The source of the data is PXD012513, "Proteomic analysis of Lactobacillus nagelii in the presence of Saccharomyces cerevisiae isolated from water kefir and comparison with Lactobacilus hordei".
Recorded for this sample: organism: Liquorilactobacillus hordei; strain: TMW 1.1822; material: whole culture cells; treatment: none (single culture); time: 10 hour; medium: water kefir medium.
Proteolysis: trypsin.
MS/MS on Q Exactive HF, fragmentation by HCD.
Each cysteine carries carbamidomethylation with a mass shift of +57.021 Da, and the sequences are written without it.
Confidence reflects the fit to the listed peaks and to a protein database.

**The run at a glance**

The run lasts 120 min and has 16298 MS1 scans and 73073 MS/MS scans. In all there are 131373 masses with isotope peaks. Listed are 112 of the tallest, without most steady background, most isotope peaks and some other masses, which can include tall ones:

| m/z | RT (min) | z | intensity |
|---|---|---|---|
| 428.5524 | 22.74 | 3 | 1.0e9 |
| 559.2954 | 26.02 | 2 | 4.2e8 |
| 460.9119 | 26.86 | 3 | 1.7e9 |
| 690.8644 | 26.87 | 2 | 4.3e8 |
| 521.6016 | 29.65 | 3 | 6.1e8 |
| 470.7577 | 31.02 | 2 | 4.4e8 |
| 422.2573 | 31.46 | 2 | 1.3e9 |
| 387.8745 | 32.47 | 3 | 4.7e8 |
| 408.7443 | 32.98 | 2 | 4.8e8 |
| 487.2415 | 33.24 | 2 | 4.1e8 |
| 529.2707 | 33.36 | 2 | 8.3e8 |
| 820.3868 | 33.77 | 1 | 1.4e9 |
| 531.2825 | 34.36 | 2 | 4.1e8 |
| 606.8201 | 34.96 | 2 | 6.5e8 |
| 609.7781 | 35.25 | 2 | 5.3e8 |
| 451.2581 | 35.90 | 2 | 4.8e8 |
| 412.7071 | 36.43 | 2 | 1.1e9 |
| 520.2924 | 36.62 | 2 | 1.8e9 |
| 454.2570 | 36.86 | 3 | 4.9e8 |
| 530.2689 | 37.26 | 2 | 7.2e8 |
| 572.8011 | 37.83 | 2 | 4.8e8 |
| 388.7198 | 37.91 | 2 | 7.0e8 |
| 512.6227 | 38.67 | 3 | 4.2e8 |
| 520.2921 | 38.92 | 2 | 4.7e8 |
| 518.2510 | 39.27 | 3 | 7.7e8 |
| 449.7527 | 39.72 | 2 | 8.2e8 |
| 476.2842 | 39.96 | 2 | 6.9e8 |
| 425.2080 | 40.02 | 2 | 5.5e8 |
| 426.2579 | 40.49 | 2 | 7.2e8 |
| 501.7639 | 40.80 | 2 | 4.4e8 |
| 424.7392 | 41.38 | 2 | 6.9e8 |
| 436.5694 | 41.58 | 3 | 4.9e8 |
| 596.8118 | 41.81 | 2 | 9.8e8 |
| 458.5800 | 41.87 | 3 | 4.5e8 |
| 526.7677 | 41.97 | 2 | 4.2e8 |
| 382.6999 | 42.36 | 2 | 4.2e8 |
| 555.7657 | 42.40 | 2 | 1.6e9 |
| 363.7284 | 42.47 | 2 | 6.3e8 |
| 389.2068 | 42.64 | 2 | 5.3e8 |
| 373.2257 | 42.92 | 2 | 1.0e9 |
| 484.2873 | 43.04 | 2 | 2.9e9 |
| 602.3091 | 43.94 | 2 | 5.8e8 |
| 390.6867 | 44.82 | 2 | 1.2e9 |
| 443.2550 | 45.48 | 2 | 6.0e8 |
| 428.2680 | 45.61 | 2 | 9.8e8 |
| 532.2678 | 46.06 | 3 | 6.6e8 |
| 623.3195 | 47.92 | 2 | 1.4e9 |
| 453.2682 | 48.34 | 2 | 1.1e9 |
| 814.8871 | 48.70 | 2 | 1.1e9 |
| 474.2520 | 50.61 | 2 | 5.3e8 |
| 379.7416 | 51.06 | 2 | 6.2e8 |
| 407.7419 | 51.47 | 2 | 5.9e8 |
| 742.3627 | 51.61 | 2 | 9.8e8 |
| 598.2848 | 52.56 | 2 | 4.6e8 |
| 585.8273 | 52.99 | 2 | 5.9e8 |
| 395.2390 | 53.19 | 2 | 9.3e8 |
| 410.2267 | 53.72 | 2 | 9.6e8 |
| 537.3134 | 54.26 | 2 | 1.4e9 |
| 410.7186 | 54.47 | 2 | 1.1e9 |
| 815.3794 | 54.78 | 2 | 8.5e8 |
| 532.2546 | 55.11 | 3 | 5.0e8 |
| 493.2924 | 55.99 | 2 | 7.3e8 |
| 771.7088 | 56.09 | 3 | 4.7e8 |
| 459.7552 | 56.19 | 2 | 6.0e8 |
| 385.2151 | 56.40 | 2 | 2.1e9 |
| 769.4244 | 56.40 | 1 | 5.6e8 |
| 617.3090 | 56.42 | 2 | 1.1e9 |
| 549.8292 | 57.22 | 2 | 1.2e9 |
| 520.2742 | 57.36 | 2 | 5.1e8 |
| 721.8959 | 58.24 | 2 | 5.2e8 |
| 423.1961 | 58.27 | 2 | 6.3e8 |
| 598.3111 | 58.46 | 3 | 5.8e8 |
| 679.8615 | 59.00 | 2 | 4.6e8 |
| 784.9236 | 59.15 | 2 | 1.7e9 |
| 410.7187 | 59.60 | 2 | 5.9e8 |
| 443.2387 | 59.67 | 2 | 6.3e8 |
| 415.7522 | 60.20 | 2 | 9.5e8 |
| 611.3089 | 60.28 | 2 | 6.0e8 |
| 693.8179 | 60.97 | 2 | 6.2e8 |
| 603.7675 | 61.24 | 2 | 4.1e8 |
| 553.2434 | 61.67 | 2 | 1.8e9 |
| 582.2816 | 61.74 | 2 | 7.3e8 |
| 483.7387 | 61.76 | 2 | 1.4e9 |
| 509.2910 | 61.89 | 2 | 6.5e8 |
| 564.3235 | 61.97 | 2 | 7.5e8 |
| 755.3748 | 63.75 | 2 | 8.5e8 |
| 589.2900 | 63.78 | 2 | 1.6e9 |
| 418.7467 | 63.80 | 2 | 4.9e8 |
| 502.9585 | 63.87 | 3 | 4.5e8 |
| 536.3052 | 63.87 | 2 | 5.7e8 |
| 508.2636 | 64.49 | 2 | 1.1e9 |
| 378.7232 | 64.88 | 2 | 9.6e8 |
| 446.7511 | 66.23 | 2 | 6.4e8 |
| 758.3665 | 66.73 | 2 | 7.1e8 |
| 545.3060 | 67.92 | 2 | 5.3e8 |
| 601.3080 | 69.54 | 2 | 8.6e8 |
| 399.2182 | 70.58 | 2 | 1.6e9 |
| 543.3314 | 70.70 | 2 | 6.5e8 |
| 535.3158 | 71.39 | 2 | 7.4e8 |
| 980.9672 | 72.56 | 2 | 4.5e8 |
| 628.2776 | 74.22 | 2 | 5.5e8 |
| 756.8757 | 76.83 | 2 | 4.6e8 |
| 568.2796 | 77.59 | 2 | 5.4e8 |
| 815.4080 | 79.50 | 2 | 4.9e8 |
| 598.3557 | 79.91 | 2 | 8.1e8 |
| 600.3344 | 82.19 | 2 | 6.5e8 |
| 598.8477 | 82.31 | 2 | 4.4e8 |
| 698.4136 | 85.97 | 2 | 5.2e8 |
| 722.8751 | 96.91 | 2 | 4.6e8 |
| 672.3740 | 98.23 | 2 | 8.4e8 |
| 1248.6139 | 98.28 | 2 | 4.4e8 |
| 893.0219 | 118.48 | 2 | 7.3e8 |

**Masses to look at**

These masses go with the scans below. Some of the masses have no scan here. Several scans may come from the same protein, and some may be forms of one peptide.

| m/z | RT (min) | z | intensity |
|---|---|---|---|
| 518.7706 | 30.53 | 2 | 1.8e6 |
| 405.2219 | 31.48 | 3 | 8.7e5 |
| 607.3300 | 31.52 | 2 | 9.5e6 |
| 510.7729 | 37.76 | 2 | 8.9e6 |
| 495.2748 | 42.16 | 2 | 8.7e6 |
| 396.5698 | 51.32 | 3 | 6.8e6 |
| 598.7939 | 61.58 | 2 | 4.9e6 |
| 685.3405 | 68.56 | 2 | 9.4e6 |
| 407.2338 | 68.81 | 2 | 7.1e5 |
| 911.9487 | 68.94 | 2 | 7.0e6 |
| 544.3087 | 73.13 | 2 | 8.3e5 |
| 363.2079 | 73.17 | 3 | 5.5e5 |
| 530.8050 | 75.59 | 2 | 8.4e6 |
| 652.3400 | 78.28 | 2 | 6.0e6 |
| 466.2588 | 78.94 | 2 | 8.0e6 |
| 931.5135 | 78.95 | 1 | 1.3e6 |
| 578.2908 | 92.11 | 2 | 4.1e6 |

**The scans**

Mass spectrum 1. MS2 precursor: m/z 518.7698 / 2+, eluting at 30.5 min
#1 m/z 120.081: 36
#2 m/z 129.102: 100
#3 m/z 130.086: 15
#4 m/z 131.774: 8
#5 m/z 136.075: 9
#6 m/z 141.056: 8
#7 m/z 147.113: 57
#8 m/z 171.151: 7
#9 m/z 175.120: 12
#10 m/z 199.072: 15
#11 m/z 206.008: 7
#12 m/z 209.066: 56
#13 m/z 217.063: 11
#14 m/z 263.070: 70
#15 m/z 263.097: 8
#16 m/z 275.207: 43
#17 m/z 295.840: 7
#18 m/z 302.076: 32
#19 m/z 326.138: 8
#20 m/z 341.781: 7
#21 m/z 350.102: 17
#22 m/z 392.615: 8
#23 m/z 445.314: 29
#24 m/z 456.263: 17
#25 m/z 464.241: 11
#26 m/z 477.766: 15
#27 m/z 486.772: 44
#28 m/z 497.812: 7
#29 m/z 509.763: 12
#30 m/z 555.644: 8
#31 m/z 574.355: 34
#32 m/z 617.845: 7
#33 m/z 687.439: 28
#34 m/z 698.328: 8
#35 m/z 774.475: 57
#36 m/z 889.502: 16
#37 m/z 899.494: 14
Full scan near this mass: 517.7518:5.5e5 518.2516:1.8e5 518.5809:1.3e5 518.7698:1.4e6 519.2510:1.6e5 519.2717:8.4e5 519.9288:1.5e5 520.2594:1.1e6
Likeliest peptide: M[Oxidation]DSIEGIKK [99%]
Protein: Flagellar motor switch protein FliG (BSQ49_11010, A0A3S6QWW6, Liquorilactobacillus hordei)
Assigned peaks: 147.113: y1, 275.207: y2, 445.314: y4, 574.355: y5, 687.439: y6, 774.475: y7, 889.502: y8, 263.070: b2, 350.102: b3, 129.102: y1-H2O, 130.086: y1-NH3, 199.072: b2-CH4SO, 486.772: prec-CH4SO^2, 509.763: prec-H2O^2

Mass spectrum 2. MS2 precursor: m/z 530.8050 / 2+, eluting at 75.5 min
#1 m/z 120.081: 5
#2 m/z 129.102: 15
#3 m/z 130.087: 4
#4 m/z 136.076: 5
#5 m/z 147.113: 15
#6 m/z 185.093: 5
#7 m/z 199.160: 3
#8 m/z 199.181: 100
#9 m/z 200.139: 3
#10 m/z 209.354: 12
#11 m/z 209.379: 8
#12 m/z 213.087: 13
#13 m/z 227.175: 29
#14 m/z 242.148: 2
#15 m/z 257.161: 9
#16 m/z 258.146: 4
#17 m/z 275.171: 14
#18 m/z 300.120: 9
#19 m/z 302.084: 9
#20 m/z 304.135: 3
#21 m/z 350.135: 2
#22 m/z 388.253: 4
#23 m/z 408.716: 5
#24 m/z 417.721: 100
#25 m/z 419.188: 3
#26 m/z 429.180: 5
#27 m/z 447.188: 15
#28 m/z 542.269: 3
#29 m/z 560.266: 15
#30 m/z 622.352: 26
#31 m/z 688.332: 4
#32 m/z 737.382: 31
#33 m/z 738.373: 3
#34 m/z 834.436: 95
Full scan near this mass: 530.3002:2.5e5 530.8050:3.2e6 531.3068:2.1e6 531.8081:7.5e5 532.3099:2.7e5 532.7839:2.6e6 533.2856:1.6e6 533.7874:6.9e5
Likeliest peptide: LLPDSFIQK [99%]
Protein: Flagellar motor switch protein FliG (BSQ49_11010, A0A3S6QWW6, Liquorilactobacillus hordei)
Assigned peaks: 147.113: y1, 275.171: y2, 388.253: y3, 622.352: y5, 737.382: y6, 834.436: y7, 417.721: y7^2, 227.175: b2, 129.102: y1-H2O, 130.087: y1-NH3, 257.161: y2-H2O, 258.146: y2-NH3, 408.716: y7-H2O^2, 199.181: a2, 185.093: int PD-CO, 213.087: int PD, 242.148: int IQ, 300.120: int PDS, 350.135: int DSF, 447.188: int PDSF, 688.332: int PDSFIQ, 120.081: Imm-F

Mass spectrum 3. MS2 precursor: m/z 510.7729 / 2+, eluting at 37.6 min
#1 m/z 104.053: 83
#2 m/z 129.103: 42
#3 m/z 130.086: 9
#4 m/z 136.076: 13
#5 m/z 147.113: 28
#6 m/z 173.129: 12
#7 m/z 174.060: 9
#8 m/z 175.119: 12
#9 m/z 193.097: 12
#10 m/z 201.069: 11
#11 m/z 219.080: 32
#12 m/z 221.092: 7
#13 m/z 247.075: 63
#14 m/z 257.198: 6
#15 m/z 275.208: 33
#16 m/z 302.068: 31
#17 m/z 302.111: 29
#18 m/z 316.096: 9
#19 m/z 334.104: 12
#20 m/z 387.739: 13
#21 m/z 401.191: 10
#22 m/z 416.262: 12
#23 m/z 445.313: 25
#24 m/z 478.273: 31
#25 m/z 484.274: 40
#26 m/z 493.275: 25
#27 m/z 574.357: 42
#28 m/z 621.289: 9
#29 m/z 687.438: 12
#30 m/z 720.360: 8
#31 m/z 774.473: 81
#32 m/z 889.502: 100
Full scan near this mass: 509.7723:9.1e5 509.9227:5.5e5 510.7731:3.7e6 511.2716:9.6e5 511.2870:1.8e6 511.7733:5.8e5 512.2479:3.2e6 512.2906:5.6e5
Relative to scan 1, the neutral mass is about 15.99 Da lighter. The peaks in common include that scan's y1, y2, y4, y5, y6, y7 and y8. Shifted by that mass: that scan's b2 to 247.075, b3 to 334.104.
Likeliest peptide: MDSIEGIKK [99%]
Protein: Flagellar motor switch protein FliG (BSQ49_11010, A0A3S6QWW6, Liquorilactobacillus hordei)
Assigned peaks: 147.113: y1, 275.208: y2, 445.313: y4, 574.357: y5, 687.438: y6, 774.473: y7, 387.739: y7^2, 889.502: y8, 247.075: b2, 334.104: b3, 129.103: y1-H2O, 130.086: y1-NH3, 257.198: y2-H2O, 316.096: b3-H2O, 219.080: a2, 104.053: Imm-M

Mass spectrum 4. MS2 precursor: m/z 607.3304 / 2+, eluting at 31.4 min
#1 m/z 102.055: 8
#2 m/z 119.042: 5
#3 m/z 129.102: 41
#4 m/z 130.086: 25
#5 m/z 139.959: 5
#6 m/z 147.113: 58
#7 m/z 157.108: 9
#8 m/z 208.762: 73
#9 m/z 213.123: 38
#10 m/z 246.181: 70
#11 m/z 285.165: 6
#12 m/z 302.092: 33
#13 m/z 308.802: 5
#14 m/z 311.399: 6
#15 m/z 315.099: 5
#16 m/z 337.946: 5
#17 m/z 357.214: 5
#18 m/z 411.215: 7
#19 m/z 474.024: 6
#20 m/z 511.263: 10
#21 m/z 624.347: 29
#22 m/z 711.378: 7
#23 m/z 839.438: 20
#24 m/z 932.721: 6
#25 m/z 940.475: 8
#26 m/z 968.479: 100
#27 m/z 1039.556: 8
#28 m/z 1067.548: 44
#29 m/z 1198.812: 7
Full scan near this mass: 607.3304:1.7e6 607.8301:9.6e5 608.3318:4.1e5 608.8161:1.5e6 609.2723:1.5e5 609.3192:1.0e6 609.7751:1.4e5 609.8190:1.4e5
Likeliest peptide: RQPELSQEVK [99%]
Protein: Flagellar motor switch protein FliG (BSQ49_11010, A0A3S6QWW6, Liquorilactobacillus hordei)
Assigned peaks: 147.113: y1, 246.181: y2, 285.165: b2, 511.263: b4, 624.347: b5, 711.378: b6, 839.438: b7, 968.479: b8, 1067.548: b9, 129.102: y1-H2O, 130.086: y1-NH3, 357.214: y3-H2O, 411.215: b7-H2O^2, 1039.556: a9, 102.055: Imm-E

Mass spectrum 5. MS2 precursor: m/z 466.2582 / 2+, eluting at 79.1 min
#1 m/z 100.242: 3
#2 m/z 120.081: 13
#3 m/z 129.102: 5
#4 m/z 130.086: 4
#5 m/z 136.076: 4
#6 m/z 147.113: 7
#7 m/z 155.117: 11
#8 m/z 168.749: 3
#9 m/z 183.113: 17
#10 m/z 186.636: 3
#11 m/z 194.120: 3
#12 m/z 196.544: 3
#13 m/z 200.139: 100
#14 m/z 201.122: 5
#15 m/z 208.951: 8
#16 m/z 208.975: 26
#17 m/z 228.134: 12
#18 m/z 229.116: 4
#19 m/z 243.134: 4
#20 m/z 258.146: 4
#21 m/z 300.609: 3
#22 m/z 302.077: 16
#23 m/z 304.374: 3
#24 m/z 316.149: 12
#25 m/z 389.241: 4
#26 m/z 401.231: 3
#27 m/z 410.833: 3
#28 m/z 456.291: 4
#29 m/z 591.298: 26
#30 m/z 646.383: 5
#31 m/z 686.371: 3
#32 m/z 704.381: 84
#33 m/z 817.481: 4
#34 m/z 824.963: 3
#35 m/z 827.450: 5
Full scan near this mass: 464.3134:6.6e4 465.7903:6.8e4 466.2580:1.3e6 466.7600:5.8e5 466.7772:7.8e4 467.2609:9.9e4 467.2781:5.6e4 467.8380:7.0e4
Likeliest peptide: NILSDLEK [99%]
Protein: Flagellar motor switch protein FliG (BSQ49_11010, A0A3S6QWW6, Liquorilactobacillus hordei)
Assigned peaks: 147.113: y1, 389.241: y3, 591.298: y5, 704.381: y6, 228.134: b2, 129.102: y1-H2O, 130.086: y1-NH3, 258.146: y2-H2O, 686.371: y6-H2O, 200.139: a2, 183.113: int LS-H2O, 201.122: int LS, 229.116: int DL, 243.134: int LE, 316.149: int LSD

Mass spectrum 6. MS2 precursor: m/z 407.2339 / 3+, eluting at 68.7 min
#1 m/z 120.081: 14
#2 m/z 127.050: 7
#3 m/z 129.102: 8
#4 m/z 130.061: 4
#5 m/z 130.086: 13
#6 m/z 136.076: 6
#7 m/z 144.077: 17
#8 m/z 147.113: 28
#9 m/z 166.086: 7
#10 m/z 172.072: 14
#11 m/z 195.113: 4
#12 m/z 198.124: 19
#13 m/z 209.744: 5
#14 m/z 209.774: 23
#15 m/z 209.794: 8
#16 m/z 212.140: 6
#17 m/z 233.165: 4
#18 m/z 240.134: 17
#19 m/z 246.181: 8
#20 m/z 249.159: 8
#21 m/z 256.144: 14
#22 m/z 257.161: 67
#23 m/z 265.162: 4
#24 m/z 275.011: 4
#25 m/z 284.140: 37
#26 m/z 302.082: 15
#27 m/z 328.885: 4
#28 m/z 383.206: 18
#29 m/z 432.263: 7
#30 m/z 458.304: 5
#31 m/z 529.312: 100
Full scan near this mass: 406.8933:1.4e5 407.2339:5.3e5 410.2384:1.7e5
Likeliest peptide: unidentified

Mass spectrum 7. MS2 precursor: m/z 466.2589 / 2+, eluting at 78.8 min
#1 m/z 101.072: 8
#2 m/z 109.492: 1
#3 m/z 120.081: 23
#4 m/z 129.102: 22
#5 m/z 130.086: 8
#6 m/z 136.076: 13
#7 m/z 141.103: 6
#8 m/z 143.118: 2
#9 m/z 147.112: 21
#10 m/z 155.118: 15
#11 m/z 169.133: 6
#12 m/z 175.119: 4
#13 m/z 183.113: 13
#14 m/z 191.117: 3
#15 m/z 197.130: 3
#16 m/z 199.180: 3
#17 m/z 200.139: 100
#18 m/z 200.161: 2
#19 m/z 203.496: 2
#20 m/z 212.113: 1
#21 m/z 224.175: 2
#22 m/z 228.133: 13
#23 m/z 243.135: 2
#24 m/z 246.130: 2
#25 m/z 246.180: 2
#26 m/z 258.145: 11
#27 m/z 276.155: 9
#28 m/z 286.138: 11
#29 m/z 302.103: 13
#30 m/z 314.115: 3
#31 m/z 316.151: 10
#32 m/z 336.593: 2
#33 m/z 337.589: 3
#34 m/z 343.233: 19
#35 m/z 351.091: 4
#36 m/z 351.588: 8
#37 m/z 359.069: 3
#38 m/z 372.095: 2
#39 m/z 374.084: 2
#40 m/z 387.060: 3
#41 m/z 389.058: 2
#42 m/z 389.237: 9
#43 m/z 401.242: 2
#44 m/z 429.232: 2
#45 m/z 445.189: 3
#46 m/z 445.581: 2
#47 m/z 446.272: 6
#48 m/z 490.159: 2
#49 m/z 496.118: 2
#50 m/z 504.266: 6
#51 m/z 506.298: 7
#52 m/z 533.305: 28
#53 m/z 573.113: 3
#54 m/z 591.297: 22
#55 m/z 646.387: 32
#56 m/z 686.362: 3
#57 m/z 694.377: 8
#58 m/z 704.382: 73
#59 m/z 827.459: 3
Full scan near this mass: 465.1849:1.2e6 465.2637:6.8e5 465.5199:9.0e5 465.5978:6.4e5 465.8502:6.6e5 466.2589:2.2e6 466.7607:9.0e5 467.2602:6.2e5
Same precursor as scan 5 and at about the same time. Recurring here: that scan's b2, y1, y3, y5 and y6.
Likeliest peptide: NILSDLEK [99%]
Protein: Flagellar motor switch protein FliG (BSQ49_11010, A0A3S6QWW6, Liquorilactobacillus hordei)
Assigned peaks: 147.112: y1, 276.155: y2, 389.237: y3, 504.266: y4, 591.297: y5, 704.382: y6, 228.133: b2, 129.102: y1-H2O, 130.086: y1-NH3, 258.145: y2-H2O, 200.139: a2, 243.135: int LE, 316.151: int LSD, 429.232: int ILSD, 445.189: int SDLE

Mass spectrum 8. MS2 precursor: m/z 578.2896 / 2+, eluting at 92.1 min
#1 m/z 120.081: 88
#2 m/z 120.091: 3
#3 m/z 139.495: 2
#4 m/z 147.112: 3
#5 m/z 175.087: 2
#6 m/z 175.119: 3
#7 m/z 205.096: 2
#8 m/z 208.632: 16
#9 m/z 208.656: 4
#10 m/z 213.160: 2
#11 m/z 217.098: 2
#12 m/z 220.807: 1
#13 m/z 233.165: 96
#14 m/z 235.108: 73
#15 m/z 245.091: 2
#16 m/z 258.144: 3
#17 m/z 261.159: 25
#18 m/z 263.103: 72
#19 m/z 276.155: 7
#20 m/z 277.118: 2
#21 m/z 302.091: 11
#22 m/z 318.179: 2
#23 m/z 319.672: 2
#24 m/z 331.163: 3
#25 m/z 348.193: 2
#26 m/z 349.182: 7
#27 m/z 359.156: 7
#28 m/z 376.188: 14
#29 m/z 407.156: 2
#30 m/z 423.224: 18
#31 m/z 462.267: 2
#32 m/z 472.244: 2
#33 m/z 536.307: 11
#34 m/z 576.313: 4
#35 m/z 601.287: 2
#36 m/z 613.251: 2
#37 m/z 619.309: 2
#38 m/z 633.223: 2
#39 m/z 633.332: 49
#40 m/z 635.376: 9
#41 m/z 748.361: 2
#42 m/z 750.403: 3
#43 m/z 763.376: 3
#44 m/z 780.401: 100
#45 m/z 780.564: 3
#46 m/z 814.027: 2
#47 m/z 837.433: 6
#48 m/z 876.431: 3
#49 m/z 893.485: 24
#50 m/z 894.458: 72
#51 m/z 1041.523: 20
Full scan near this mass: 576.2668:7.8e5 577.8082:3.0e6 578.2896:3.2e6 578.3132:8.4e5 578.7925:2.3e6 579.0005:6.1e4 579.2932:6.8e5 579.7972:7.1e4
Likeliest peptide: DFIFGNLSSR [90%]
Protein: Flagellar motor switch protein FliG (BSQ49_11010, A0A3S6QWW6, Liquorilactobacillus hordei)
Assigned peaks: 175.119: y1, 349.182: y3, 462.267: y4, 576.313: y5, 633.332: y6, 780.401: y7, 893.485: y8, 263.103: b2, 376.188: b3, 763.376: y7-NH3, 245.091: b2-H2O, 876.431: b8-H2O, 235.108: a2, 348.193: a3, 205.096: int FG, 120.081: Imm-F
Probably co-isolated: LFGSDVLFEK, charge 2, m/z 577.81; its peaks: 147.112: y1, 261.159: b2, 276.155: y2, 318.179: b3, 423.224: y3, 536.307: y4, 619.309: b6, 635.376: y5, 750.403: y6, 837.433: y7, 894.458: y8, 1041.523: y9

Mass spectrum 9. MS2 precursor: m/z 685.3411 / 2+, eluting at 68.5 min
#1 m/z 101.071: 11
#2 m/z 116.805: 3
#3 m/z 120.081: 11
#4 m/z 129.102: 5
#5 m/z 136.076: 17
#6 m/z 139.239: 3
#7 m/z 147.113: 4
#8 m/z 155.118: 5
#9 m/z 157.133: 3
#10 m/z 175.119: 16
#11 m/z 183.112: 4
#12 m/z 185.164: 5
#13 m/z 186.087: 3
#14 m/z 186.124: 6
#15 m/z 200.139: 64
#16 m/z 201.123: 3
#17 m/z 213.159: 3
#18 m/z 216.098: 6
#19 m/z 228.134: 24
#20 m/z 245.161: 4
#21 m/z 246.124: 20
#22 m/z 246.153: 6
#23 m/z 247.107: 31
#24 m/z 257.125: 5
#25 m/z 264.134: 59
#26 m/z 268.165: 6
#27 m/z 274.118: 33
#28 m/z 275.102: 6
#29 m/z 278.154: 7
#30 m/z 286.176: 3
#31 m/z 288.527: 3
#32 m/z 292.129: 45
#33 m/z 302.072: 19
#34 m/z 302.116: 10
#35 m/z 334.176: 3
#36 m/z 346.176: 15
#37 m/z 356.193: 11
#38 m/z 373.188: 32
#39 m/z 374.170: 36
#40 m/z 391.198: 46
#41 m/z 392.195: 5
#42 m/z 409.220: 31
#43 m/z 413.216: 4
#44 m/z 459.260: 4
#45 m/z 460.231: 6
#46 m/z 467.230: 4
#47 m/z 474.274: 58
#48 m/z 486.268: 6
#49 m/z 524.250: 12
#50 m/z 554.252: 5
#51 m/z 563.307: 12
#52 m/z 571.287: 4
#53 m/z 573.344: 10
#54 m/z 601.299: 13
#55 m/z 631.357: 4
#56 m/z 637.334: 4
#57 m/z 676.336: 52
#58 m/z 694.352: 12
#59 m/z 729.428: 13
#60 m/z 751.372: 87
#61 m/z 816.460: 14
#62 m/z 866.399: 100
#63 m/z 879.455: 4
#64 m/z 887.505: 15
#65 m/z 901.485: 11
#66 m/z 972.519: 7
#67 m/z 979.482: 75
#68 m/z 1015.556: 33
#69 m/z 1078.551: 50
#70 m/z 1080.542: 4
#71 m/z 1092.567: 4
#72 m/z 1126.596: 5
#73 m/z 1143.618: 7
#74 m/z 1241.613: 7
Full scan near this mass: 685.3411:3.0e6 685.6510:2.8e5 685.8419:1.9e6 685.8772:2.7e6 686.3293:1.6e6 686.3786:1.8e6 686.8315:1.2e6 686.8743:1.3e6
Likeliest peptide: QYVIDGGIDYAR [99%]
Protein: Flagellar motor switch protein FliG (BSQ49_11010, A0A3S6QWW6, Liquorilactobacillus hordei)
Assigned peaks: 175.119: y1, 246.153: y2, 409.220: y3, 524.250: y4, 637.334: y5, 694.352: y6, 751.372: y7, 866.399: y8, 979.482: y9, 1078.551: y10, 1241.613: y11, 292.129: b2, 391.198: b3, 676.336: b6, 392.195: y3-NH3, 274.118: b2-H2O, 275.102: b2-NH3, 373.188: b3-H2O, 374.170: b3-NH3, 486.268: b4-H2O, 601.299: b5-H2O, 101.071: a1, 264.134: a2, 185.164: int VI-CO, 213.159: int VI, 136.076: Imm-Y
Probably co-isolated: NIQGAASGVVPVMK, charge 2, m/z 685.87; its peaks: 147.113: y1, 228.134: b2, 278.154: y2, 356.193: b3, 413.216: b4, 474.274: y4, 573.344: y5, 729.428: y7, 816.460: y8, 887.505: y9, 1015.556: y11, 1143.618: y12

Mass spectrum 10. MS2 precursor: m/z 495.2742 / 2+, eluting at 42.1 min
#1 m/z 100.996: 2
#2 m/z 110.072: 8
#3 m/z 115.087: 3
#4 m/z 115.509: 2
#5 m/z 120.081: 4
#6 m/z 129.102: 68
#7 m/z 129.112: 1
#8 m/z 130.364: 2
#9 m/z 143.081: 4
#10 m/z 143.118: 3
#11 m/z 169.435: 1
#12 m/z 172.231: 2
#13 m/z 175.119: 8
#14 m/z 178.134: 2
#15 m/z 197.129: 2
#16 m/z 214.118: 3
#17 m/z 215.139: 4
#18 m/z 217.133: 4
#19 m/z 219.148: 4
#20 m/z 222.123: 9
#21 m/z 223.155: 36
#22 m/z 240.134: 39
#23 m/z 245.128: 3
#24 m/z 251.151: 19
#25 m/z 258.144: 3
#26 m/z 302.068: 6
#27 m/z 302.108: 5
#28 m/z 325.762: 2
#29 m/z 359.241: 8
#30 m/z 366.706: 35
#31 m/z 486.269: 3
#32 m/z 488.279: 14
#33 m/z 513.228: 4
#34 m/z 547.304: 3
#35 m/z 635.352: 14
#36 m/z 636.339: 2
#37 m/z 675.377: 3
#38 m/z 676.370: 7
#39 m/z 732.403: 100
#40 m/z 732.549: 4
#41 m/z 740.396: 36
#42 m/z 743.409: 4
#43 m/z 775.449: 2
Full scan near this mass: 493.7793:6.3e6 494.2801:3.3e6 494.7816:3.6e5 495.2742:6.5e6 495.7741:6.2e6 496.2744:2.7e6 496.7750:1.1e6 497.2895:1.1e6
Likeliest peptide: EKPFEIAR [99%]
Protein: Flagellar motor switch protein FliG (BSQ49_11010, A0A3S6QWW6, Liquorilactobacillus hordei)
Assigned peaks: 175.119: y1, 359.241: y3, 488.279: y4, 635.352: y5, 732.403: y6, 366.706: y6^2, 258.144: b2, 240.134: b2-H2O, 486.269: prec-H2O^2, 217.133: int PF-CO, 245.128: int PF, 120.081: Imm-F

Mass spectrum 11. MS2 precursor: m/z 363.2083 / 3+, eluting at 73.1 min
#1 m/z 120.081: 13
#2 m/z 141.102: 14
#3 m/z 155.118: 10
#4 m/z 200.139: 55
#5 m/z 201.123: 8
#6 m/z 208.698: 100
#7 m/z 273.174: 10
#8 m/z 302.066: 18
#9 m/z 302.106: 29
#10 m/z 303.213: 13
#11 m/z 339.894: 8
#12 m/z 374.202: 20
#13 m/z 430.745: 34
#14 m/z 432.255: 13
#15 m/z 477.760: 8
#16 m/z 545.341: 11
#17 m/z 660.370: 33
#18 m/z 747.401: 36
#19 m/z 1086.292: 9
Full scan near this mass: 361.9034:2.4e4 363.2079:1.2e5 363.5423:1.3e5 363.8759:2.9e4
Compared with scan 7, this peptide measures about 156.10 Da heavier. Shifted by that mass: that scan's y1 to 303.213 (y2 here), y2 to 432.255 (y3 here), y3 to 545.341 (y4 here), y4 to 660.370 (y5 here), y5 to 747.401 (y6 here).
Likeliest peptide: NILSDLEKR [99%]
Protein: Flagellar motor switch protein FliG (BSQ49_11010, A0A3S6QWW6, Liquorilactobacillus hordei)
Assigned peaks: 303.213: y2, 432.255: y3, 545.341: y4, 273.174: y4^2, 660.370: y5, 747.401: y6, 374.202: y6^2, 430.745: y7^2, 200.139: a2, 201.123: int LS

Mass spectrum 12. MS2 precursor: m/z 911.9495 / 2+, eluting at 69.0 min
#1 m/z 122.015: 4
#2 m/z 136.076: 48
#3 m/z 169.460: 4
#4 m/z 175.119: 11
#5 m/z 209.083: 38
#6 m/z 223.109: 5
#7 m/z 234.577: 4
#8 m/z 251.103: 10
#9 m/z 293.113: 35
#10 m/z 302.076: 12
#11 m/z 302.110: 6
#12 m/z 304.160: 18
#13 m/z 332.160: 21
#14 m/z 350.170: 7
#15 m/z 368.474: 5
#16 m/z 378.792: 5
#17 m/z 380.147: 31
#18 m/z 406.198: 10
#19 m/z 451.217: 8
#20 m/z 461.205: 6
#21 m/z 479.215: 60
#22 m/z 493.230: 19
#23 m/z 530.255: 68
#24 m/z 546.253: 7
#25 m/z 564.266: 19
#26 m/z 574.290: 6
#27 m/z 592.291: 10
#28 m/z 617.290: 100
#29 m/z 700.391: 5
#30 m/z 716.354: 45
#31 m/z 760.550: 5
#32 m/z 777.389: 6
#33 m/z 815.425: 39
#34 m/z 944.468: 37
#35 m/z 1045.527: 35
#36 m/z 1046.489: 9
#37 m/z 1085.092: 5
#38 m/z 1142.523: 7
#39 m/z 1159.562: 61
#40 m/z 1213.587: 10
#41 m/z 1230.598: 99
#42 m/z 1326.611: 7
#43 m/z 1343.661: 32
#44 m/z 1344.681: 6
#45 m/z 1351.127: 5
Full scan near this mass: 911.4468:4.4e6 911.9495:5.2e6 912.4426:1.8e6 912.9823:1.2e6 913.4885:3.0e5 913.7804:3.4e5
Likeliest peptide: VSYEIANTEVVSPEER as its M+1 isotope [99%]
Protein: Flagellar motor switch protein FliG (BSQ49_11010, A0A3S6QWW6, Liquorilactobacillus hordei)
Assigned peaks: 175.119: y1, 304.160: y2, 530.255: y4, 617.290: y5, 716.354: y6, 815.425: y7, 944.468: y8, 1045.527: y9, 1159.562: y10, 1230.598: y11, 1343.661: y12, 350.170: b3, 479.215: b4, 592.291: b5, 777.389: b7, 1142.523: y10-NH3, 1213.587: y11-NH3, 332.160: b3-H2O, 461.205: b4-H2O, 574.290: b5-H2O, 451.217: a4, 223.109: int SY-CO, 251.103: int SY, 293.113: int YE, 380.147: int SYE, 406.198: int YEI, 493.230: int SYEI, 136.076: Imm-Y

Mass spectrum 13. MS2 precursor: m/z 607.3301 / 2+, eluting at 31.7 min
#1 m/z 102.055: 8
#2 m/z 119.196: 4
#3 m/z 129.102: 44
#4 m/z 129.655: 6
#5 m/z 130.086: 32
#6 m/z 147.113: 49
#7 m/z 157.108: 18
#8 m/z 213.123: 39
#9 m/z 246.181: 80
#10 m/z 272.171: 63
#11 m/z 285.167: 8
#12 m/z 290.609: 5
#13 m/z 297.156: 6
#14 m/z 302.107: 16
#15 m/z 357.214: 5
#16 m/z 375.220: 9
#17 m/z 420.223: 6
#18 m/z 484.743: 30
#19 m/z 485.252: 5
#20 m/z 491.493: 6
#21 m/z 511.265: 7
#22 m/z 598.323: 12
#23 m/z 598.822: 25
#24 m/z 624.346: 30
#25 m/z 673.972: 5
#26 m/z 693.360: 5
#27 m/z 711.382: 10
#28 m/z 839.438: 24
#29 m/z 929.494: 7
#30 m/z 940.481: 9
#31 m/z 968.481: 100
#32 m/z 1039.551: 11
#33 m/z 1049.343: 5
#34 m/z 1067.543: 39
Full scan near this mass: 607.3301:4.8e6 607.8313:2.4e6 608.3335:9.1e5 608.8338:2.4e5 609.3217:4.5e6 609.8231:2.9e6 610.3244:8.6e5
The same precursor as scan 4 and at about the same time. The peaks in common include that scan's b4, b5, b6, b7, b8, b9, y1 and y2.
Likeliest peptide: RQPELSQEVK [99%]
Protein: Flagellar motor switch protein FliG (BSQ49_11010, A0A3S6QWW6, Liquorilactobacillus hordei)
Assigned peaks: 147.113: y1, 246.181: y2, 375.220: y3, 929.494: y8, 285.167: b2, 511.265: b4, 624.346: b5, 711.382: b6, 839.438: b7, 420.223: b7^2, 968.481: b8, 484.743: b8^2, 1067.543: b9, 129.102: y1-H2O, 130.086: y1-NH3, 357.214: y3-H2O, 1039.551: y9-H2O, 940.481: a8, 598.323: prec-H2O^2, 598.822: prec-NH3^2, 102.055: Imm-E

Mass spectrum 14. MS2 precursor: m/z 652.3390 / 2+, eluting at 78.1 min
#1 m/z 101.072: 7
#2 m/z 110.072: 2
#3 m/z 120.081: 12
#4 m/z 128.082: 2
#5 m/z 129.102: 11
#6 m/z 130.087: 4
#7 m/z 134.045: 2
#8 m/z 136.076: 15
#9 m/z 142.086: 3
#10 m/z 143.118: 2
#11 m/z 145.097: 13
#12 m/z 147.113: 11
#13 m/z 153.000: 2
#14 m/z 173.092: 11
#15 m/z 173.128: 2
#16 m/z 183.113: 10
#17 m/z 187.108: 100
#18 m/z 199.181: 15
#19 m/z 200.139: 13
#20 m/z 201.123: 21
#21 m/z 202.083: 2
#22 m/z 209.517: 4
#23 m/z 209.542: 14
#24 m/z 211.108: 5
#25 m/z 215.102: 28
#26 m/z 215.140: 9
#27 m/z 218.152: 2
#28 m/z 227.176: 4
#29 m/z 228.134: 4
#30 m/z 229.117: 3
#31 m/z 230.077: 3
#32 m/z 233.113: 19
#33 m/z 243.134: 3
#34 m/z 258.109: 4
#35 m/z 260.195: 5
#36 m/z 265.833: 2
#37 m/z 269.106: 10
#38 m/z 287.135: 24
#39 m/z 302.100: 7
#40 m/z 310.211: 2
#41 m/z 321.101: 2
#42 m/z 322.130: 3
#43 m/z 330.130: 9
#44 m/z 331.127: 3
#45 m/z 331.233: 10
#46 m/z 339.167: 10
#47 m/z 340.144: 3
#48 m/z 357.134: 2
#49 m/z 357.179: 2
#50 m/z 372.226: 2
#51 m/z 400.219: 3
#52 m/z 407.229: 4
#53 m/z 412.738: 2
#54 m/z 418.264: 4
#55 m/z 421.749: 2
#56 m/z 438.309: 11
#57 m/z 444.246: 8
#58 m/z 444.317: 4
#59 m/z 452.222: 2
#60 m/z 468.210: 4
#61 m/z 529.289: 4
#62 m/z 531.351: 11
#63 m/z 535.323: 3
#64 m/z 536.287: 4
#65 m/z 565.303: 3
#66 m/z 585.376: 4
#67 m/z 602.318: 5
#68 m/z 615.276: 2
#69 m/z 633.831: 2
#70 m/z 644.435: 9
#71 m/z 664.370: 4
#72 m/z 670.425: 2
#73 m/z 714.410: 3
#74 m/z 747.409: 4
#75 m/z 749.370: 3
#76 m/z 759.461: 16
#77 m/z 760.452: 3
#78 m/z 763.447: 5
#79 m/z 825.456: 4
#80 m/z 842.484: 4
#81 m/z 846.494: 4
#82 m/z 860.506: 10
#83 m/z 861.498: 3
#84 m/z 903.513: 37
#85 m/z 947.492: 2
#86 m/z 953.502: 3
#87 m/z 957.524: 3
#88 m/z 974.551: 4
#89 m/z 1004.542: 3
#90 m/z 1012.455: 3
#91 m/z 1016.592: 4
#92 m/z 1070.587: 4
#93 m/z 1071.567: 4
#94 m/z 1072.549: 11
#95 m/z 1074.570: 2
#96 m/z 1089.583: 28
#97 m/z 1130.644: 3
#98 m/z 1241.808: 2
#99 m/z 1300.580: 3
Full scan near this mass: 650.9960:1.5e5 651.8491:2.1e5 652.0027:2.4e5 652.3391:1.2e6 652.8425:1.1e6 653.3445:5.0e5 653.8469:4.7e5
Likeliest peptide: DVDNTDLSLALK [99%]
Protein: Flagellar motor switch protein FliG (BSQ49_11010, A0A3S6QWW6, Liquorilactobacillus hordei)
Assigned peaks: 147.113: y1, 260.195: y2, 331.233: y3, 444.317: y4, 531.351: y5, 644.435: y6, 759.461: y7, 860.506: y8, 974.551: y9, 1089.583: y10, 215.102: b2, 330.130: b3, 129.102: y1-H2O, 130.087: y1-NH3, 421.749: y8-H2O^2, 957.524: y9-NH3, 1071.567: y10-H2O, 1072.549: y10-NH3, 536.287: y10-H2O^2, 187.108: a2, 331.127: int DNT
Probably co-isolated: TANIGDTIVATVK, charge 2, m/z 651.87; its peaks: 173.092: b2, 287.135: b3, 400.219: b4, 418.264: y4, 846.494: y8, 903.513: y9, 1016.592: y10, 1130.644: y11

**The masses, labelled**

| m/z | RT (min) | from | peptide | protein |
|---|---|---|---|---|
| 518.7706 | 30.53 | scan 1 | M[Oxidation]DSIEGIKK | Flagellar motor switch protein FliG (A0A3S6QWW6) |
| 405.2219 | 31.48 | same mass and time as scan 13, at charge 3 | RQPELSQEVK | Flagellar motor switch protein FliG (A0A3S6QWW6) |
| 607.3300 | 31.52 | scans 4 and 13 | RQPELSQEVK | Flagellar motor switch protein FliG (A0A3S6QWW6) |
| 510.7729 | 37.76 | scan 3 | MDSIEGIKK | Flagellar motor switch protein FliG (A0A3S6QWW6) |
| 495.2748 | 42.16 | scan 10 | EKPFEIAR | Flagellar motor switch protein FliG (A0A3S6QWW6) |
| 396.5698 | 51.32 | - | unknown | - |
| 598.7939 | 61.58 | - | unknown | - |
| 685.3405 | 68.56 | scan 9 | QYVIDGGIDYAR | Flagellar motor switch protein FliG (A0A3S6QWW6) |
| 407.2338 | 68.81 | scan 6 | unknown | - |
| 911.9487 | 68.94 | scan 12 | VSYEIANTEVVSPEER as its M+1 isotope | Flagellar motor switch protein FliG (A0A3S6QWW6) |
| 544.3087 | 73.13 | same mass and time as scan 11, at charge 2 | NILSDLEKR | Flagellar motor switch protein FliG (A0A3S6QWW6) |
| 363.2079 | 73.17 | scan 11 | NILSDLEKR | Flagellar motor switch protein FliG (A0A3S6QWW6) |
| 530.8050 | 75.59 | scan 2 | LLPDSFIQK | Flagellar motor switch protein FliG (A0A3S6QWW6) |
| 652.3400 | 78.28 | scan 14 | DVDNTDLSLALK | Flagellar motor switch protein FliG (A0A3S6QWW6) |
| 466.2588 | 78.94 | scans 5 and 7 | NILSDLEK | Flagellar motor switch protein FliG (A0A3S6QWW6) |
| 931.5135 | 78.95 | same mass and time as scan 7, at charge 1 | NILSDLEK | Flagellar motor switch protein FliG (A0A3S6QWW6) |
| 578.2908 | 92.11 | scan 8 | DFIFGNLSSR | Flagellar motor switch protein FliG (A0A3S6QWW6) |

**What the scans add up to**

- Scans 1, 2, 3, 4, 5, 7, 8, 9, 10, 11, 12, 13 and 14: 10 peptides of Flagellar motor switch protein FliG (BSQ49_11010, A0A3S6QWW6, Liquorilactobacillus hordei). These scans cover residues 1-9, 28-52, 67-78, 104-111, 214-231, 254-265 and 273-282 of its 334 residues.